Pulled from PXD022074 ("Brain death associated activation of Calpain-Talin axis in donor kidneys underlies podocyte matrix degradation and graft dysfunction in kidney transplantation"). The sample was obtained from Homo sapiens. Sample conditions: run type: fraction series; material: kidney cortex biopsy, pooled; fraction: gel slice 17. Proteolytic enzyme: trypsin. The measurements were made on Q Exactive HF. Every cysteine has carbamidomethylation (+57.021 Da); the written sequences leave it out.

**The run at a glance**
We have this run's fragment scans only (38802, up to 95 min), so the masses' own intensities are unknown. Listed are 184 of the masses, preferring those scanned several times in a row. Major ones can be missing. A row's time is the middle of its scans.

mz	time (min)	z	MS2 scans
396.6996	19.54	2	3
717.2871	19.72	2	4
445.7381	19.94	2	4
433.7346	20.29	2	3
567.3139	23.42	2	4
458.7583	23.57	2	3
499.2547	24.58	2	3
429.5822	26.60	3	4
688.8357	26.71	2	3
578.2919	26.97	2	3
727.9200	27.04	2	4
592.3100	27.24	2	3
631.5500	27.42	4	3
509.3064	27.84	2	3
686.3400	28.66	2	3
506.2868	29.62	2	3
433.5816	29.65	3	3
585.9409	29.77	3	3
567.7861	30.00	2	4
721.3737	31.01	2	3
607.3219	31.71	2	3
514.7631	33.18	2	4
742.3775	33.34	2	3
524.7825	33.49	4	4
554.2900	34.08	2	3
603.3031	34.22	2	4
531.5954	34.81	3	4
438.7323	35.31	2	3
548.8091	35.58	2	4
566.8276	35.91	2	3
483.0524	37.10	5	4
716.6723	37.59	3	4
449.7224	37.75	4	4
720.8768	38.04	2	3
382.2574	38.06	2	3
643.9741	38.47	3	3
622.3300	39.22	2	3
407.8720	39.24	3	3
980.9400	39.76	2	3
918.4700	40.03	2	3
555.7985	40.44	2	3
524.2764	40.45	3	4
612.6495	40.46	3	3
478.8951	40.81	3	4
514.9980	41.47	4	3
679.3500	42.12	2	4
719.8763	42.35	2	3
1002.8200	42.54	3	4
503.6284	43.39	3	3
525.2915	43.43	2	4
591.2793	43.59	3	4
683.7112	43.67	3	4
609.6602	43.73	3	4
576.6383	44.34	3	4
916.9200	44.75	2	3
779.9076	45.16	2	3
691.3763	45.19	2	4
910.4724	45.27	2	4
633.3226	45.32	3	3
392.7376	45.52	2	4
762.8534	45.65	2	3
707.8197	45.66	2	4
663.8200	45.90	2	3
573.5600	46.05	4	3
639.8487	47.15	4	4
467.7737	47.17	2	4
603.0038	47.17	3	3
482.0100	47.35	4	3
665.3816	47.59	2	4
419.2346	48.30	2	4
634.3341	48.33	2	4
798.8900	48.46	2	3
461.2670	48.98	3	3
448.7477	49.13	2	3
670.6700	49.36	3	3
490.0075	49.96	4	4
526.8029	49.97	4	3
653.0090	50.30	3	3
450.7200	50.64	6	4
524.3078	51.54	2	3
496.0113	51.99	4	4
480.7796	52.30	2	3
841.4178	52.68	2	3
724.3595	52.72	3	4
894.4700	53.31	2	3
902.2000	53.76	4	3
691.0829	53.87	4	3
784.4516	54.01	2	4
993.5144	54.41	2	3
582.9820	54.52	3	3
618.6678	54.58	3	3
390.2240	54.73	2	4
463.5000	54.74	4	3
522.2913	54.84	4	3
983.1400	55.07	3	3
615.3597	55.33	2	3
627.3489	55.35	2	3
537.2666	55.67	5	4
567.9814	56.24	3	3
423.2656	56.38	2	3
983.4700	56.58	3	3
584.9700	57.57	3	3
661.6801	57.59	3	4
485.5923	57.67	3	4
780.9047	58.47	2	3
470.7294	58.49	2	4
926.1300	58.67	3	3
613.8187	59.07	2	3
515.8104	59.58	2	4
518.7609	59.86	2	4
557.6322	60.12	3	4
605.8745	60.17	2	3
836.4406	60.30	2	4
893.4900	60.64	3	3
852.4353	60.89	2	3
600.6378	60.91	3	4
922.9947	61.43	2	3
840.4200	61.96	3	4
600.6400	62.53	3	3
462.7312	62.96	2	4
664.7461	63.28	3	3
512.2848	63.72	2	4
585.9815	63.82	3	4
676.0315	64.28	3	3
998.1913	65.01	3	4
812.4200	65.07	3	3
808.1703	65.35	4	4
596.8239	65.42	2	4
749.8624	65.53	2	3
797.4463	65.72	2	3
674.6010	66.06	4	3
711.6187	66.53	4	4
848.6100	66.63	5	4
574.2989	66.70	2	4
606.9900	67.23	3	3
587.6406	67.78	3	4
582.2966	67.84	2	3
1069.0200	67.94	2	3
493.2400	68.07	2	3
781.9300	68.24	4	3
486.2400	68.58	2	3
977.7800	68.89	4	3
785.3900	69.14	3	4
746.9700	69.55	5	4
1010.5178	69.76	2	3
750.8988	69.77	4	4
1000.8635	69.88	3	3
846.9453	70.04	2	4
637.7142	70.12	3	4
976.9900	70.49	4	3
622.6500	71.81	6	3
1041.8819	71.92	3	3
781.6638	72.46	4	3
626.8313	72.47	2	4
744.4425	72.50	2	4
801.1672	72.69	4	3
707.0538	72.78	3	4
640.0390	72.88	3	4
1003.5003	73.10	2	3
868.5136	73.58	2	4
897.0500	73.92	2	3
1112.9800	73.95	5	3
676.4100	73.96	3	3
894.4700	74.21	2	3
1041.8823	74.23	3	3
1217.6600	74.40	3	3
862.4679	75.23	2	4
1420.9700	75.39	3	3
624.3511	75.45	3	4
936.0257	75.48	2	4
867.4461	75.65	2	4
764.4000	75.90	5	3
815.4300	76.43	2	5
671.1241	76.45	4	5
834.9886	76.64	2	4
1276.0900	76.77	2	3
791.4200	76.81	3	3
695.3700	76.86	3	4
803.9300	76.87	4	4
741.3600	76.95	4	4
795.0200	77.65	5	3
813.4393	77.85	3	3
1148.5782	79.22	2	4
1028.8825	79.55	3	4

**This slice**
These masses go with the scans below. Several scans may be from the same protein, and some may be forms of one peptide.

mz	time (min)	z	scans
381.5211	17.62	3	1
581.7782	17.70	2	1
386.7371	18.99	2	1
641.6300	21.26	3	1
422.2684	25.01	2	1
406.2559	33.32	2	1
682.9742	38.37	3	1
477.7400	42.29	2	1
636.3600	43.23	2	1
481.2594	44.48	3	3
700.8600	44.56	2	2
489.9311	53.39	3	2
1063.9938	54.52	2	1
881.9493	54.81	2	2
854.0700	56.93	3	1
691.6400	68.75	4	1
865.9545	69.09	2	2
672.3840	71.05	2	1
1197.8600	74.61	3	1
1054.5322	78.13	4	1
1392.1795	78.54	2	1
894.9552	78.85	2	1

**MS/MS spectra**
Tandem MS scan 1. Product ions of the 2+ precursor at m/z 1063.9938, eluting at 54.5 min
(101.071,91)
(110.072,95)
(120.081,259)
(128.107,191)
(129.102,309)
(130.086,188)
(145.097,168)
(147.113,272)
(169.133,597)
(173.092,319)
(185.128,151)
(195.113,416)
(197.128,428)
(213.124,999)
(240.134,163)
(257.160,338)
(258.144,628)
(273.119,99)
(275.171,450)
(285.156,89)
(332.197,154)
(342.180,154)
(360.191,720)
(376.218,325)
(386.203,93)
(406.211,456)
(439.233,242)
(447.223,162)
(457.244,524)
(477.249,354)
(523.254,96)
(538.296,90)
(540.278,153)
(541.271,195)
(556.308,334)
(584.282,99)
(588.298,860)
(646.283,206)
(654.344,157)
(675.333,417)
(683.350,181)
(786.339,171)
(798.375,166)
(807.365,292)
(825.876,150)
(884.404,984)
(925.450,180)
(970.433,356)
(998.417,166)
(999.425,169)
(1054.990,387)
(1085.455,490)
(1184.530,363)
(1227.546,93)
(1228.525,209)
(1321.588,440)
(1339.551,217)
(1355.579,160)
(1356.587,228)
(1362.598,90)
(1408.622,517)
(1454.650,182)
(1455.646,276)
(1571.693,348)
Peak labels: 147.113 -> y1 +K, 275.171 -> y2 +Q, 406.211 -> y3 +M, 477.249 -> y4 +A, 807.365 -> y7 +SNE, 970.433 -> y8 +Y, 1085.455 -> y9 +D, 1184.530 -> y10 +V, 1321.588 -> y11 +H, 1408.622 -> y12 +S, 1571.693 -> y13 +Y, 786.339 -> y13²⁺, 884.404 -> y15²⁺ +PV, 213.124 -> b2 +(+42.01)-LG, 360.191 -> b3 +F, 457.244 -> b4 +P, 556.308 -> b5 +V, 825.876 -> b14²⁺, 129.102 -> y1-H2O, 130.086 -> y1-NH3, 257.160 -> y2-H2O, 258.144 -> y2-NH3, 195.113 -> b2-H2O, 342.180 -> b3-H2O, 439.233 -> b4-H2O, 538.296 -> b5-H2O, 925.450 -> b8-H2O, 128.107 -> a1, 185.128 -> a2, 332.197 -> a3, 1054.990 -> prec-H2O²⁺, 169.133 -> int PV-CO, 197.128 -> int PV, 447.223 -> int PVYS, 584.282 -> int PVYSH, 683.350 -> int PVYSHV, 101.071 -> Q immonium, 110.072 -> H immonium, 120.081 -> F immonium
Match: (+42.01)-LGFPVYSHVDYSNEAMQK, 0.85

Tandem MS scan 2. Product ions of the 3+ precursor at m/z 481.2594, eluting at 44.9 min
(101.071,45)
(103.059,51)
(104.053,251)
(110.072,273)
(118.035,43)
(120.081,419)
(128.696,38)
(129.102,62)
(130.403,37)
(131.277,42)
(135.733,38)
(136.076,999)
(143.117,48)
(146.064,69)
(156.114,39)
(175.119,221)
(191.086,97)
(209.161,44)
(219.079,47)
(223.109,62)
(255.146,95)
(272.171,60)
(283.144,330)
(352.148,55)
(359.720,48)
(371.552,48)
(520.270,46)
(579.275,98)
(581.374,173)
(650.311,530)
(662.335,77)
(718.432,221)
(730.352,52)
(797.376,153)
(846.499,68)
Peak labels: 175.119 -> y1 +R, 272.171 -> y2 +P, 581.374 -> y5 +VPI, 718.432 -> y6 +H, 359.720 -> y6²⁺, 846.499 -> y7 +Q, 219.079 -> b2 +MS, 255.146 -> y2-NH3, 191.086 -> a2, 352.148 -> int SYT, 101.071 -> Q immonium, 104.053 -> M immonium, 110.072 -> H immonium, 136.076 -> Y immonium
Match: MSYTLQHVPIPR, 0.99

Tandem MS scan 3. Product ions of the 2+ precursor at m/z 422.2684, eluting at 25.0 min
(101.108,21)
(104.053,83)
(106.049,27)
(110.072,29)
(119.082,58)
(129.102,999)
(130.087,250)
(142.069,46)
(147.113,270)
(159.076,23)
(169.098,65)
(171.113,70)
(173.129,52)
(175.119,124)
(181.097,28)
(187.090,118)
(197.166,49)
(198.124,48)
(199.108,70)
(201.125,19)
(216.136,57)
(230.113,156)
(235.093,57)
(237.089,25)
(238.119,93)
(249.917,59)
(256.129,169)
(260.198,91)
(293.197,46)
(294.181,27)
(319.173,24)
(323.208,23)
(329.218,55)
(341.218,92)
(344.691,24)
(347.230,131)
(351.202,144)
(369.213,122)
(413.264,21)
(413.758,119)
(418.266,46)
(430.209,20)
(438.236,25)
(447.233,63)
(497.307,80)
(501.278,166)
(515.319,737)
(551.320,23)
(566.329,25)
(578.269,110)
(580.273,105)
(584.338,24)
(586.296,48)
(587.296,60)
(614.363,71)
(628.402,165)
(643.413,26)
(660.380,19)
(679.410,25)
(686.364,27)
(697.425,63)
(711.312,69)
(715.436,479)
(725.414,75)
Peak labels: 147.113 -> y1 +K, 260.198 -> y2 +L, 347.230 -> y3 +S, 418.266 -> y4 +A, 515.319 -> y5 +P, 628.402 -> y6 +L, 715.436 -> y7 +S, 216.136 -> b2 +KS, 329.218 -> b3 +L, 497.307 -> b5 +PA, 584.338 -> b6 +S, 697.425 -> b7 +L, 129.102 -> y1-H2O, 130.087 -> y1-NH3, 201.125 -> y4-NH3²⁺, 198.124 -> b2-H2O, 199.108 -> b2-NH3, 566.329 -> b6-H2O, 679.410 -> b7-H2O, 101.108 -> a1, 413.264 -> prec-H2O²⁺, 413.758 -> prec-NH3²⁺, 159.076 -> int AS, 169.098 -> int PA, 238.119 -> int PAS-H2O, 256.129 -> int PAS, 369.213 -> int SLPA
Match: KSLPASLK, 0.99

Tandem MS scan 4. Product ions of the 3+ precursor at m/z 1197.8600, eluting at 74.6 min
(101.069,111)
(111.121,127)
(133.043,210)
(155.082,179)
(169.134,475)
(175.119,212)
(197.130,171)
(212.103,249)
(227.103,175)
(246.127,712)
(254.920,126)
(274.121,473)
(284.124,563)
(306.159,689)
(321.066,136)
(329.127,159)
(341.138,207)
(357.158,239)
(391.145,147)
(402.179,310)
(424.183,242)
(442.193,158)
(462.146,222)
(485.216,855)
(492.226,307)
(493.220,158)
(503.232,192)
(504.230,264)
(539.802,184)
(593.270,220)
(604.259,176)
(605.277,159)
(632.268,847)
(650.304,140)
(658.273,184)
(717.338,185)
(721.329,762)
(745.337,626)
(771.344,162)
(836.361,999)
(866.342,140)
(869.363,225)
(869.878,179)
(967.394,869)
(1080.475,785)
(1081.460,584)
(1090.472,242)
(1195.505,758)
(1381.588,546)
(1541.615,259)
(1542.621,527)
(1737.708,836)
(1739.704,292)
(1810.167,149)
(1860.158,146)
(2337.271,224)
Peak labels: 175.119 -> y1 +R, 306.159 -> y2 +M, 492.226 -> y4 +GE, 593.270 -> y5 +T, 721.329 -> y6 +Q, 836.361 -> y7 +D, 967.394 -> y8 +M, 1080.475 -> y9 +L, 1195.505 -> y10 +D, 1381.588 -> y11 +W, 1541.615 -> y12 +C, 869.363 -> y14²⁺ +PV, 274.121 -> b2 +CI, 402.179 -> b3 +Q, 503.232 -> b4 +T, 1081.460 -> y19-NH3²⁺, 485.216 -> b4-H2O, 745.337 -> b6-H2O, 133.043 -> a1, 246.127 -> a2, 155.082 -> int GP, 169.134 -> int PV-CO, 197.130 -> int PV, 227.103 -> int PE, 284.124 -> int GPE, 321.066 -> int CC, 357.158 -> int PVC, 462.146 -> int CWD, 771.344 -> int PVCWDL, 101.069 -> Q immonium, 504.230 -> b4 isotope, 1542.621 -> y12 isotope
Match: CIQTFP(+15.99)TCCLLGPEGTPVCWDLMDQTGEMR as its M+3 isotope, 0.45; else CIQTFPTCCLLGP(+15.99)EGTPVCWDLMDQTGEMR as its M+3 isotope, 0.45; else CIQTFPTCCLLGPEGTP(+15.99)VCWDLMDQTGEMR as its M+3 isotope, 0.10

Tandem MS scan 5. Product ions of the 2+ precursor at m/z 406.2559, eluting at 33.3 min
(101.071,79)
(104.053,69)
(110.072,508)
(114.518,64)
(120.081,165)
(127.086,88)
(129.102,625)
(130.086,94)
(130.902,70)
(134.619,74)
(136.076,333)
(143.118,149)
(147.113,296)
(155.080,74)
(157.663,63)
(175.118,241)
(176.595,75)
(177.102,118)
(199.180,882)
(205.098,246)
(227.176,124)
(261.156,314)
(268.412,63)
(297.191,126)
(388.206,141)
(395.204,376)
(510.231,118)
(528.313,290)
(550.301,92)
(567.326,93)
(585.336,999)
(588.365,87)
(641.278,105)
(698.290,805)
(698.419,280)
Peak labels: 147.113 -> y1 +K, 261.156 -> y2 +N, 528.313 -> y5 +PGL, 585.336 -> y6 +G, 698.419 -> y7 +L, 227.176 -> b2 +IL, 129.102 -> y1-H2O, 130.086 -> y1-NH3, 199.180 -> a2
Match: ILGPGLNK, 0.99

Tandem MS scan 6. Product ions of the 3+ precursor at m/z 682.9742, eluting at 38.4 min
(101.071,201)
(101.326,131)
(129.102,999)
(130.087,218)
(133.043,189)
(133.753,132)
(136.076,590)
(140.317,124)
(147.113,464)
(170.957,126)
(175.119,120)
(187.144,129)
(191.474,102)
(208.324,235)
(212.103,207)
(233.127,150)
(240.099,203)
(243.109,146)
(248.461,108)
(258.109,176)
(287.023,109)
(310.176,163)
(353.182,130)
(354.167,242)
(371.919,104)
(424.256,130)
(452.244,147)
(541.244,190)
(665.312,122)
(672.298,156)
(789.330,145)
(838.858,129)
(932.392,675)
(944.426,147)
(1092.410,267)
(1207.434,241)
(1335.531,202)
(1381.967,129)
Peak labels: 147.113 -> y1 +K, 310.176 -> y2 +Y, 541.244 -> y4 +CA, 932.392 -> y7 +PYM, 1092.410 -> y8 +C, 1207.434 -> y9 +D, 1335.531 -> y10 +K, 789.330 -> y12²⁺ +NQ, 838.858 -> y13²⁺ +V, 258.109 -> b2 +QE, 129.102 -> y1-H2O, 130.087 -> y1-NH3, 240.099 -> b2-H2O, 353.182 -> b3-H2O, 354.167 -> b3-NH3, 452.244 -> b4-H2O, 101.071 -> a1, 243.109 -> int NQ, 133.043 -> C(cam) immonium, 136.076 -> Y immonium
Match: QELVNQKDCPYMCAYK, 0.99

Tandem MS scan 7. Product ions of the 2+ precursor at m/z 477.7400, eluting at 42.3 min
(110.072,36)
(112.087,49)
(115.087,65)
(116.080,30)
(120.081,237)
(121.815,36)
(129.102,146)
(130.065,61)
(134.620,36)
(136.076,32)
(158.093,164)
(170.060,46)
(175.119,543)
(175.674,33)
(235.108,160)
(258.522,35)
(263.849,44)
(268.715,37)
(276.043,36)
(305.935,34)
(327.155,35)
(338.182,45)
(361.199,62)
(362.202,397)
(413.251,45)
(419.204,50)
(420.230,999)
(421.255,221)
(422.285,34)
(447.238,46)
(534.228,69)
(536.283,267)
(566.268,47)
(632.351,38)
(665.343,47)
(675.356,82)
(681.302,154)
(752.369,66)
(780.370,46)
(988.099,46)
Peak labels: 175.119 -> y1 +R, 421.255 -> y3 +FV, 536.283 -> y4 +D, 420.230 -> y6²⁺ +FR, 419.204 -> b3 +DFR, 534.228 -> b4 +D, 681.302 -> b5 +F, 780.370 -> b6 +V, 158.093 -> y1-NH3, 675.356 -> y5-NH3, 338.182 -> y5-NH3²⁺, 235.108 -> a2, 752.369 -> a6, 112.087 -> R-NH3 immonium, 120.081 -> F immonium
Match: DFRDFVR, 0.90

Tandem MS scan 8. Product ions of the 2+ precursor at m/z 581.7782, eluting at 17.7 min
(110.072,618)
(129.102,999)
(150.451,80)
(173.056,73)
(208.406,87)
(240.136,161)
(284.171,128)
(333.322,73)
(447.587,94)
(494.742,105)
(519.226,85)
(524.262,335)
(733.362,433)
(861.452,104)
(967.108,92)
Peak labels: 284.171 -> y2 +HK, 733.362 -> y6, 861.452 -> y7 +K, 524.262 -> y9²⁺ +GE, 173.056 -> b2 +DG, 129.102 -> y1-H2O, 110.072 -> H immonium
Match: DGEKGQYTHK, 0.99

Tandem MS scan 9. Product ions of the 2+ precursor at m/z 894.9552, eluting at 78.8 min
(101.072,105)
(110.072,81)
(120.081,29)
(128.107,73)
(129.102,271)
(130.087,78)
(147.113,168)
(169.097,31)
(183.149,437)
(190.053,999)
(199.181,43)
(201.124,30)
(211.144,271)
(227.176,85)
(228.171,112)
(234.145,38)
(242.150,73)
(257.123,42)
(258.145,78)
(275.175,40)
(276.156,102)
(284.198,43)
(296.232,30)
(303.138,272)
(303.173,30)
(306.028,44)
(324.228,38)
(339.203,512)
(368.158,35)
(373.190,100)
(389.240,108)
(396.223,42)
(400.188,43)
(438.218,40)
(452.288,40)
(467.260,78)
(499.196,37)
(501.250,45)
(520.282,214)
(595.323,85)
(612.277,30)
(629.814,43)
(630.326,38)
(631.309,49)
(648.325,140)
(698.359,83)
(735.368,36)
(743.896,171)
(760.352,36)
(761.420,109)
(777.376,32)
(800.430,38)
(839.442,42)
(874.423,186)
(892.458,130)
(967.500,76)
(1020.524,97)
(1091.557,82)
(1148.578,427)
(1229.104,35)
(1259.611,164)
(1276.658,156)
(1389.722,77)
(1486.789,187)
Peak labels: 147.113 -> y1 +K, 276.156 -> y2 +E, 389.240 -> y3 +L, 520.282 -> y4 +M, 761.420 -> y6 +LQ, 892.458 -> y7 +M, 1020.524 -> y8 +Q, 1091.557 -> y9 +A, 1148.578 -> y10 +G, 1276.658 -> y11 +Q, 1389.722 -> y12 +L, 1486.789 -> y13 +P, 743.896 -> y13²⁺, 800.430 -> y14²⁺ +L, 190.053 -> b1 +(+42.01)-M(+15.99), 303.138 -> b2 +L, 400.188 -> b3 +P, 698.359 -> b6 +LQG, 129.102 -> y1-H2O, 130.087 -> y1-NH3, 258.145 -> y2-H2O, 630.326 -> y5-H2O, 631.309 -> y5-NH3, 438.218 -> y7-NH3²⁺, 1259.611 -> y11-NH3, 629.814 -> y11-H2O²⁺, 735.368 -> y13-NH3²⁺, 183.149 -> int LP-CO, 211.144 -> int LP, 242.150 -> int LQ, 257.123 -> int QGA, 324.228 -> int LPL, 339.203 -> int PLQ, 373.190 -> int QML, 396.223 -> int PLQG, 452.288 -> int LPLQ, 467.260 -> int PLQGA, 501.250 -> int QMLQ, 595.323 -> int PLQGAQ, 101.072 -> Q immonium
Match: (+42.01)-M(+15.99)LPLQGAQMLQMLEK, 0.99

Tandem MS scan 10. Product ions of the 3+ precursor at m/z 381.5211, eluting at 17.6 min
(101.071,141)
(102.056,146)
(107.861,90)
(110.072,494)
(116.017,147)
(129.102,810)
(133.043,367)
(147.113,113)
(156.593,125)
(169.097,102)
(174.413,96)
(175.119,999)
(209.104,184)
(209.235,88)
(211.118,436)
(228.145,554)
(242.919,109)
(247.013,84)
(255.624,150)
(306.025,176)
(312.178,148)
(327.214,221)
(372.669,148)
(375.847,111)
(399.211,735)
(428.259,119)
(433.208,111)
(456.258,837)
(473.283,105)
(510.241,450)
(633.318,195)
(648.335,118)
Peak labels: 175.119 -> y1 +R, 312.178 -> y2 +H, 156.593 -> y2²⁺, 399.211 -> y3 +S, 228.145 -> b2 +AR, 327.214 -> b3 +V, 456.258 -> b4 +E, 510.241 -> y4-NH3, 255.624 -> y4-NH3²⁺, 211.118 -> b2-NH3, 428.259 -> a4, 375.847 -> prec-NH3³⁺, 101.071 -> Q immonium, 102.056 -> E immonium, 110.072 -> H immonium, 133.043 -> C(cam) immonium
Match: ARVECQSHR, 0.99

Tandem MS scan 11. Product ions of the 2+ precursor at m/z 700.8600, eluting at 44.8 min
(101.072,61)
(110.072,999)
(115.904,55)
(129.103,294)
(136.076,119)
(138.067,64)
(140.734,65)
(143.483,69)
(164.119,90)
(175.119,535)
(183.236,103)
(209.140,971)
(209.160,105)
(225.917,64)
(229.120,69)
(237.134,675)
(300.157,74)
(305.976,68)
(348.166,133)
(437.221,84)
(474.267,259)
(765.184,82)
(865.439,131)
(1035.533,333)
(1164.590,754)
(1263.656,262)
Peak labels: 175.119 -> y1 +R, 474.267 -> y4 +IAD, 865.439 -> y7 +YID, 1164.590 -> y10 +EAV, 1263.656 -> y11 +V, 237.134 -> b2 +HV, 348.166 -> b3-H2O, 209.140 -> a2, 229.120 -> int VE, 300.157 -> int VEA, 110.072 -> H immonium, 136.076 -> Y immonium
Match: HVEAVYIDIADR, 0.99

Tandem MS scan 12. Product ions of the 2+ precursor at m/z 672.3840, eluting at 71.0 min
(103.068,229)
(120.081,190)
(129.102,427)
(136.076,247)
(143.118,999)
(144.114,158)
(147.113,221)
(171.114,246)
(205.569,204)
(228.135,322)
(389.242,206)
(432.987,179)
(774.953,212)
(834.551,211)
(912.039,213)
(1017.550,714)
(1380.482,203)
Peak labels: 147.113 -> y1 +K, 389.242 -> y3 +LE, 1017.550 -> y8, 171.114 -> b2 +GL, 228.135 -> b3 +G, 129.102 -> y1-H2O, 143.118 -> a2
Match: GLGVDLLWTLEK, 0.90

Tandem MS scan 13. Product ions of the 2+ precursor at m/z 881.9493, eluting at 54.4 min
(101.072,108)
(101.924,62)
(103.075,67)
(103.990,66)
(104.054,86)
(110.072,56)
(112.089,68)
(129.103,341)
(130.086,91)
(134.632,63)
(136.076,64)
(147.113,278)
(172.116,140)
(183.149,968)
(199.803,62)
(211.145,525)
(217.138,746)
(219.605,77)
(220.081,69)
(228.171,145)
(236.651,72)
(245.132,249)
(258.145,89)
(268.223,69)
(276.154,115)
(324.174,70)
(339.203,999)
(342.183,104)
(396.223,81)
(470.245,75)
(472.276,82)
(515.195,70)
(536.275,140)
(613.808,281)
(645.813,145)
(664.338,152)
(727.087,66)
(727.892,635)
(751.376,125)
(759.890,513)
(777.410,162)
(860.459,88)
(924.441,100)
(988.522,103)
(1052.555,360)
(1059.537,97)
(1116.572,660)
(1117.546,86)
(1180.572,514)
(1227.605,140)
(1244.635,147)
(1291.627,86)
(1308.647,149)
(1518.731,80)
Peak labels: 147.113 -> y1 +K, 276.154 -> y2 +E, 536.275 -> y4 +M(+15.99)L, 664.338 -> y5 +Q, 777.410 -> y6 +L, 924.441 -> y7 +M(+15.99), 1180.572 -> y10 +GAQ, 1308.647 -> y11 +Q, 759.890 -> y13²⁺ +PL, 245.132 -> b2 +ML, 342.183 -> b3 +P, 1227.605 -> b11, 129.103 -> y1-H2O, 130.086 -> y1-NH3, 258.145 -> y2-H2O, 472.276 -> y4-CH4SO, 860.459 -> y7-CH4SO, 1116.572 -> y10-CH4SO, 1244.635 -> y11-CH4SO, 1291.627 -> y11-NH3, 645.813 -> y11-H2O²⁺, 727.892 -> y13-CH4SO²⁺, 751.376 -> y13-NH3²⁺, 324.174 -> b3-H2O, 217.138 -> a2, 339.203 -> int PLQ, 396.223 -> int PLQG, 101.072 -> Q immonium, 104.054 -> M immonium
Match: MLPLQGAQM(+15.99)LQM(+15.99)LEK, 0.99

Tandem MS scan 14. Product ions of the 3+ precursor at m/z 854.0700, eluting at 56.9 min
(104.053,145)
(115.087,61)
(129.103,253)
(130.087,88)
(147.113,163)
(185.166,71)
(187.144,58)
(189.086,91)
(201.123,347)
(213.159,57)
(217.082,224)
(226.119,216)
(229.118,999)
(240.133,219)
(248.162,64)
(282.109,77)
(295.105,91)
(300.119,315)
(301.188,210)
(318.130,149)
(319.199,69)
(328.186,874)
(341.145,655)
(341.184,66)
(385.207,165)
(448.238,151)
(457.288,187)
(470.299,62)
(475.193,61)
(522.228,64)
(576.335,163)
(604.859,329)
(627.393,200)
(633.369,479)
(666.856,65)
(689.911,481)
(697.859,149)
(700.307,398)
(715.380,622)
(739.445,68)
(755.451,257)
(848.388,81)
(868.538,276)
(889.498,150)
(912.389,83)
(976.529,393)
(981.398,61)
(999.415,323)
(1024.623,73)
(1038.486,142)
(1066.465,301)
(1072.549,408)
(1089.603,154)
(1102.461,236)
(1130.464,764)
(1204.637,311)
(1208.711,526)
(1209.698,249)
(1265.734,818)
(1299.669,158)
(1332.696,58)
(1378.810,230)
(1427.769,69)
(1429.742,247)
Peak labels: nothing assigned
Match: unidentified

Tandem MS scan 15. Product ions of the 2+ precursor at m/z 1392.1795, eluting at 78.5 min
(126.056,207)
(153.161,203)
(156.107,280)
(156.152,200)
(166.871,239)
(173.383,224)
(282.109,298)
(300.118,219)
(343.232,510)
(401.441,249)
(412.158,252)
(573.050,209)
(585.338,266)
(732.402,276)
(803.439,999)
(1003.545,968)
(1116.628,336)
Peak labels: 343.232 -> y3 +PVK, 585.338 -> y5 +NQ, 732.402 -> y6 +F, 803.439 -> y7 +A, 1003.545 -> y9 +TV, 1116.628 -> y10 +I, 300.118 -> b3-H2O
Match: DTTFLESDCDEQLLITVAFNQPVK, 0.90

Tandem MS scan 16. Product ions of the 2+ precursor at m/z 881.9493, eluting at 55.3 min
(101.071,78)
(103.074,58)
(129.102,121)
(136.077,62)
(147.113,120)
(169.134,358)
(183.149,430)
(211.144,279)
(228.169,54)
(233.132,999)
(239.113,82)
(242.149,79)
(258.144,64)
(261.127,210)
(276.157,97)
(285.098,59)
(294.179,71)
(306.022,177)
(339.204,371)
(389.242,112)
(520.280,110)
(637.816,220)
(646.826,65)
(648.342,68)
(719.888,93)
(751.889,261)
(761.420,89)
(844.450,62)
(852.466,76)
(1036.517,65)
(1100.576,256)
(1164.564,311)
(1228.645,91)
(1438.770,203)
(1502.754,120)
Compared with scan 9, this peptide measures about 26.01 Da lighter. Recurring here: scan 9's y1, y2, y3, y4 and y6.
Peak labels: 147.113 -> y1 +K, 276.157 -> y2 +E, 389.242 -> y3 +L, 520.280 -> y4 +M, 648.342 -> y5 +Q, 761.420 -> y6 +L, 1036.517 -> y8 +QM(+15.99), 1164.564 -> y10 +GA, 646.826 -> y11²⁺ +Q, 1502.754 -> y13 +PL, 751.889 -> y13²⁺, 261.127 -> b2 +M(+15.99)L, 129.102 -> y1-H2O, 258.144 -> y2-H2O, 1100.576 -> y10-CH4SO, 637.816 -> y11-H2O²⁺, 1438.770 -> y13-CH4SO, 719.888 -> y13-CH4SO²⁺, 294.179 -> b3-CH4SO, 233.132 -> a2, 183.149 -> int LP-CO, 211.144 -> int LP, 242.149 -> int LQ, 339.204 -> int PLQ, 101.071 -> Q immonium
Match: M(+15.99)LPLQGAQM(+15.99)LQMLEK, 0.99

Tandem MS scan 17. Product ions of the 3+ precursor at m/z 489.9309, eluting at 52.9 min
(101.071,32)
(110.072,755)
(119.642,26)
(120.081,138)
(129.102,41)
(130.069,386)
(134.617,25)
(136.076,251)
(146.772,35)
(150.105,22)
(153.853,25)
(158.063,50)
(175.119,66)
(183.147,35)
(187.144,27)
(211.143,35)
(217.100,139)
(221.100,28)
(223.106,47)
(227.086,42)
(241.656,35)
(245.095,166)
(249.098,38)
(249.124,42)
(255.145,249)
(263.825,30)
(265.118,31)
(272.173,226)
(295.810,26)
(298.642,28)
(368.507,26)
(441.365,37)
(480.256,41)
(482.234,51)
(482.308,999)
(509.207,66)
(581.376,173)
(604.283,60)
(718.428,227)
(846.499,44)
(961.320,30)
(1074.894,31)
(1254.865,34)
Compared with scan 2, the neutral mass is about 26.01 Da heavier. Shared peaks include scan 2's y1, y2, y5, y6 and y7. Moved by the same mass: that scan's b2 to 245.095.
Peak labels: 175.119 -> y1 +R, 272.173 -> y2 +P, 482.308 -> y4 +PI, 241.656 -> y4²⁺, 581.376 -> y5 +V, 718.428 -> y6 +H, 846.499 -> y7 +Q, 158.063 -> b1 +(+26.02)-M, 245.095 -> b2 +S, 509.207 -> b4 +YT, 255.145 -> y2-NH3, 227.086 -> b2-H2O, 604.283 -> b5-H2O, 130.069 -> a1, 217.100 -> a2, 183.147 -> int PI-CO, 211.143 -> int PI, 265.118 -> int YT, 480.256 -> int TLQH, 101.071 -> Q immonium, 110.072 -> H immonium, 136.076 -> Y immonium
Match: (+26.02)-MSYTLQHVPIPR, 0.90

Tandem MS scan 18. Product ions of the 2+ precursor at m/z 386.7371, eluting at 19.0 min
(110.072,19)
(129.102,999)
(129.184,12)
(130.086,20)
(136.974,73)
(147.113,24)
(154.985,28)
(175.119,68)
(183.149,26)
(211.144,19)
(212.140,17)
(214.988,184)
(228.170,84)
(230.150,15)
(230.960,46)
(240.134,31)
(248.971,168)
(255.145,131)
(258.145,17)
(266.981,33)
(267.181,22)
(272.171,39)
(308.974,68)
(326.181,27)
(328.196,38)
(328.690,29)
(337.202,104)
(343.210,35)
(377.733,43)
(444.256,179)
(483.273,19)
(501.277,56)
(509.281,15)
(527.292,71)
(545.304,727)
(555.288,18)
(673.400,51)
Peak labels: 175.119 -> y1 +R, 272.171 -> y2 +P, 343.210 -> y3 +A, 444.256 -> y4 +T, 545.304 -> y5 +T, 673.400 -> y6 +K, 337.202 -> y6²⁺, 228.170 -> b2 +VK, 255.145 -> y2-NH3, 326.181 -> y3-NH3, 527.292 -> y5-H2O, 328.196 -> y6-H2O²⁺, 328.690 -> y6-NH3²⁺, 211.144 -> b2-NH3, 377.733 -> prec-H2O²⁺, 212.140 -> int KT-H2O, 230.150 -> int KT
Match: VKTTAPR, 0.99

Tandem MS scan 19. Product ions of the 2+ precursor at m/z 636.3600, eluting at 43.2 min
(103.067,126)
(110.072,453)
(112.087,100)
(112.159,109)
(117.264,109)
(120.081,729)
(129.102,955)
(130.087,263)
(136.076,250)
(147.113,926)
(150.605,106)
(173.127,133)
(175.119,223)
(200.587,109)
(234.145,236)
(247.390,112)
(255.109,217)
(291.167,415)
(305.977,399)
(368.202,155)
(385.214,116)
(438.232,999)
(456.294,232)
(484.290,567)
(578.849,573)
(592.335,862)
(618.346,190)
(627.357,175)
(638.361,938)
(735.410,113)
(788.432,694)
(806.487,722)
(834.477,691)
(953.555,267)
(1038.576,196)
Peak labels: 147.113 -> y1 +K, 234.145 -> y2 +S, 291.167 -> y3 +G, 438.232 -> y4 +F, 788.432 -> y8, 578.849 -> y11²⁺ +RLV, 385.214 -> b3 +DRL, 484.290 -> b4 +V, 638.361 -> b6 +PG, 735.410 -> b7 +P, 834.477 -> b8 +V, 1038.576 -> b10 +FG, 129.102 -> y1-H2O, 130.087 -> y1-NH3, 255.109 -> b2-NH3, 456.294 -> a4, 806.487 -> a8, 627.357 -> prec-H2O²⁺, 112.087 -> R-NH3 immonium, 120.081 -> F immonium
Match: DRLVPGPVFGSK, 0.99

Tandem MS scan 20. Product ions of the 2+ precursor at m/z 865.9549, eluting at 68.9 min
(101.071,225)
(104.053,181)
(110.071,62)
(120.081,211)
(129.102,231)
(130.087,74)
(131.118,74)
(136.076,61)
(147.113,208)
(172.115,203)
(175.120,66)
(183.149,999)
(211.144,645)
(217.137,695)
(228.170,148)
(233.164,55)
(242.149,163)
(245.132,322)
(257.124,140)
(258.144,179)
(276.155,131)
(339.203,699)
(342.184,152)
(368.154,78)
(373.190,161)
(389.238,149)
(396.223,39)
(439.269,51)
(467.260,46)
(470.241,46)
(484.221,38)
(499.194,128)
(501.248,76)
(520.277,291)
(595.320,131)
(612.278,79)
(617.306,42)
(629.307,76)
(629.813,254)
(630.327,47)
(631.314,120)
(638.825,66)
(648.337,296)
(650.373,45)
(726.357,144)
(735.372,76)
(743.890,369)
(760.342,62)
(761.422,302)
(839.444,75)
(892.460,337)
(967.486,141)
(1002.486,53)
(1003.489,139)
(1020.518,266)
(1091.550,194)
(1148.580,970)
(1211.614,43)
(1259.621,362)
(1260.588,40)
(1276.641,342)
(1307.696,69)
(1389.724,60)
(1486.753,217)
Against scan 13, the neutral mass is about 31.99 Da lighter. Recurring here: scan 13's b2, b3, y1 and y2. Shifted by that mass, divided by the ion's charge: scan 13's y7 to 892.460, y10 to 1148.580, y11 to 1276.641, y13²⁺ to 743.890.
Peak labels: 147.113 -> y1 +K, 276.155 -> y2 +E, 389.238 -> y3 +L, 520.277 -> y4 +M, 648.337 -> y5 +Q, 761.422 -> y6 +L, 892.460 -> y7 +M, 1020.518 -> y8 +Q, 1091.550 -> y9 +A, 1148.580 -> y10 +G, 1276.641 -> y11 +Q, 638.825 -> y11²⁺, 1389.724 -> y12 +L, 743.890 -> y13²⁺ +P, 245.132 -> b2 +ML, 342.184 -> b3 +P, 839.444 -> b8, 1211.614 -> b11 +MLQ, 129.102 -> y1-H2O, 130.087 -> y1-NH3, 258.144 -> y2-H2O, 630.327 -> y5-H2O, 631.314 -> y5-NH3, 1003.489 -> y8-NH3, 1259.621 -> y11-NH3, 629.813 -> y11-H2O²⁺, 735.372 -> y13-NH3²⁺, 217.137 -> a2, 183.149 -> int LP-CO, 211.144 -> int LP, 242.149 -> int LQ, 257.124 -> int QGA, 339.203 -> int PLQ, 373.190 -> int QML, 396.223 -> int PLQG, 467.260 -> int PLQGA, 501.248 -> int QMLQ, 595.320 -> int PLQGAQ, 101.071 -> Q immonium, 104.053 -> M immonium
Match: MLPLQGAQMLQMLEK, 0.99

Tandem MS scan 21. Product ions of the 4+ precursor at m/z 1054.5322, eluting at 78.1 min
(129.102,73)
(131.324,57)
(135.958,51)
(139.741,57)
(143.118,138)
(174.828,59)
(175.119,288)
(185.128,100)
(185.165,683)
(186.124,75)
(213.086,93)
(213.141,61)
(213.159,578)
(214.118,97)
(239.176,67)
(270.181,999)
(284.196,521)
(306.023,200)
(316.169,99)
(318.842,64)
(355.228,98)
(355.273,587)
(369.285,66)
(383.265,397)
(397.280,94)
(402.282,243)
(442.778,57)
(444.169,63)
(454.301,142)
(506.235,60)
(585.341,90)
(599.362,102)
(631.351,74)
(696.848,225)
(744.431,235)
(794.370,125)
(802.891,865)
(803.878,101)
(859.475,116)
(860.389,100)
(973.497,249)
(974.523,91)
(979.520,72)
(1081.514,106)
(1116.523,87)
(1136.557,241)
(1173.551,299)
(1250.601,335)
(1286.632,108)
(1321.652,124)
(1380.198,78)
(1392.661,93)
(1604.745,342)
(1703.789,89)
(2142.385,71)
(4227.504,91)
Peak labels: 175.119 -> y1 +R, 402.282 -> y3 +VK, 631.351 -> y5 +ND, 744.431 -> y6 +I, 859.475 -> y7 +D, 973.497 -> y8 +N, 1136.557 -> y9 +Y, 1250.601 -> y10 +N, 1321.652 -> y11 +A, 1392.661 -> y12 +A, 696.848 -> y12²⁺, 1604.745 -> y14 +PD, 802.891 -> y14²⁺, 860.389 -> y15²⁺ +D, 1116.523 -> y20²⁺, 1286.632 -> y23²⁺ +KVI, 213.159 -> b2 +VL, 270.181 -> b3 +G, 383.265 -> b4 +I, 794.370 -> y14-NH3²⁺, 185.165 -> a2, 185.128 -> int LA, 186.124 -> int NV-CO, 213.086 -> int DP, 214.118 -> int NV, 284.196 -> int LGI, 316.169 -> int LAM, 397.280 -> int LGIL, 444.169 -> int NVDD
Match: VLGILAMIDEGETDWKVIAINVDDPDAANYNDINDVKR, 0.90

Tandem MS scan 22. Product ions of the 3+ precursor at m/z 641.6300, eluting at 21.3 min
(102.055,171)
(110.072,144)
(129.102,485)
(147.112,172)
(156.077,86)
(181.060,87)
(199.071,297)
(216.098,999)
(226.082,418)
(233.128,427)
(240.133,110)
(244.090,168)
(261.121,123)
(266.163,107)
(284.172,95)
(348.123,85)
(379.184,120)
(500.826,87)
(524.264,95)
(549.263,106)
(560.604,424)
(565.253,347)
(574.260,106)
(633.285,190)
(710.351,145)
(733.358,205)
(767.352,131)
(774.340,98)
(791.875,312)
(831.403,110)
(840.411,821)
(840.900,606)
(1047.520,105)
Compared with scan 8, the neutral mass is about 760.33 Da heavier. Shared peaks include that scan's y2, y6 and y9²⁺.
Peak labels: 147.112 -> y1 +K, 284.172 -> y2 +H, 733.358 -> y6, 1047.520 -> y9 +GEK, 524.264 -> y9²⁺, 710.351 -> y12²⁺ +EKD, 791.875 -> y13²⁺ +Y, 840.411 -> y14²⁺ +P, 560.604 -> y14³⁺, 244.090 -> b2 +NE, 129.102 -> y1-H2O, 266.163 -> y2-H2O, 831.403 -> y14-H2O²⁺, 226.082 -> b2-H2O, 216.098 -> a2, 233.128 -> int PY-CO, 261.121 -> int PY, 633.285 -> int PYEKD, 102.055 -> E immonium, 110.072 -> H immonium
Match: NEPYEKDGEKGQYTHK, 0.90

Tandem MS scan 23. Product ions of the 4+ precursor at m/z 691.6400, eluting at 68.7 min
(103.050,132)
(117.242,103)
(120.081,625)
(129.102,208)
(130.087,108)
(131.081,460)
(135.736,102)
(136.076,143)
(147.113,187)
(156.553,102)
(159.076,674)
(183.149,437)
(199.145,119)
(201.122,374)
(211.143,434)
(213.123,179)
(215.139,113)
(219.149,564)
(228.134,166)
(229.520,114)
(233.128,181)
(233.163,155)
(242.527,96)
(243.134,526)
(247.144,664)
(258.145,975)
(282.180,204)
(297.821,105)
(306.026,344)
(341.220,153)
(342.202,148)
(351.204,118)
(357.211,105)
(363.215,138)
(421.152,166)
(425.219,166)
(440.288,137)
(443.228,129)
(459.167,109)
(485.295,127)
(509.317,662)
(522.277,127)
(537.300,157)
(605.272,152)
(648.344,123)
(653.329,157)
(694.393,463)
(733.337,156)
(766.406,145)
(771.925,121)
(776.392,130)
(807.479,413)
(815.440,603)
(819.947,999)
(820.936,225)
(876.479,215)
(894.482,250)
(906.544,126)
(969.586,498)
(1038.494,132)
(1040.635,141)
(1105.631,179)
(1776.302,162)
Peak labels: 147.113 -> y1 +K, 509.317 -> y4 +PHK, 694.393 -> y6 +GQ, 807.479 -> y7 +L, 906.544 -> y8 +V, 1105.631 -> y10 +AQ, 819.947 -> y14²⁺, 876.479 -> y15²⁺ +I, 159.076 -> b2 +SA, 258.145 -> b3 +V, 357.211 -> b4 +V, 129.102 -> y1-H2O, 130.087 -> y1-NH3, 131.081 -> a2, 282.180 -> int PLA, 363.215 -> int PHK, 421.152 -> int PYC, 605.272 -> int PYCLA, 136.076 -> Y immonium
Match: SAVVPLASVSVIPYCLAQVLGQPHKK as its M+2 isotope, 0.90

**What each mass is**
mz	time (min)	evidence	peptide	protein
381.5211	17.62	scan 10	ARVECQSHR	PSMA7
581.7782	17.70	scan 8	DGEKGQYTHK	PITPNA (or a close relative)
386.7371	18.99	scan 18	VKTTAPR	VAPA (or a close relative)
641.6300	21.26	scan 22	NEPYEKDGEKGQYTHK	PITPNA (or a close relative)
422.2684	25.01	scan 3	KSLPASLK	GLYAT
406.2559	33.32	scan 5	ILGPGLNK	RPL10A
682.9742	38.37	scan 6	QELVNQKDCPYMCAYK	PITPNA
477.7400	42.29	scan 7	DFRDFVR	SUMF2
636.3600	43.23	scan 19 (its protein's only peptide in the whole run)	DRLVPGPVFGSK	LMAN2 (rests on one peptide)
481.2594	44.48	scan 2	MSYTLQHVPIPR	GLYAT
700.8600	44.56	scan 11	HVEAVYIDIADR	PITPNA
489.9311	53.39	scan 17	(+26.02)-MSYTLQHVPIPR	GLYAT
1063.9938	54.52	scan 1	(+42.01)-LGFPVYSHVDYSNEAMQK	GLYAT
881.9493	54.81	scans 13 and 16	M(+15.99)LPLQGAQM(+15.99)LQMLEK	GLYAT
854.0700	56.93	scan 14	not assigned	-
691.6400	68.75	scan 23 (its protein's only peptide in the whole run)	SAVVPLASVSVIPYCLAQVLGQPHKK as its M+2 isotope	G6PC1 (rests on one peptide)
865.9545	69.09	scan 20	MLPLQGAQMLQMLEK	GLYAT
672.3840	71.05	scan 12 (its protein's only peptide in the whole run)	GLGVDLLWTLEK	G6PC1 (rests on one peptide)
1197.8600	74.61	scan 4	CIQTFP(+15.99)TCCLLGPEGTPVCWDLMDQTGEMR as its M+3 isotope (site uncertain)	GLYAT
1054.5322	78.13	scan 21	VLGILAMIDEGETDWKVIAINVDDPDAANYNDINDVKR	PPA1
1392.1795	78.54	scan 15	DTTFLESDCDEQLLITVAFNQPVK	TXNL1
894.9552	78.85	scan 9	(+42.01)-M(+15.99)LPLQGAQMLQMLEK	GLYAT

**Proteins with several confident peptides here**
- Scans 1, 2, 3, 4, 9, 13, 16, 17 and 20: 5 peptides of Glycine N-acyltransferase (GLYAT, Q6IB77). These scans cover residues 2-16, 20-27, 200-229 and 257-286 of its 296 residues.
- Scans 6, 8, 11 and 22: 4 peptides of Phosphatidylinositol transfer protein alpha isoform (PITPNA, Q00169). These scans cover residues 45-60, 135-146 and 179-194 of its 270 residues. 2 of the peptides could also come from a close relative.
- Scans 12 and 23: 2 peptides of Glucose-6-phosphatase catalytic subunit 1 (G6PC1, P35575). These scans cover residues 229-240 and 330-355 of its 357 residues.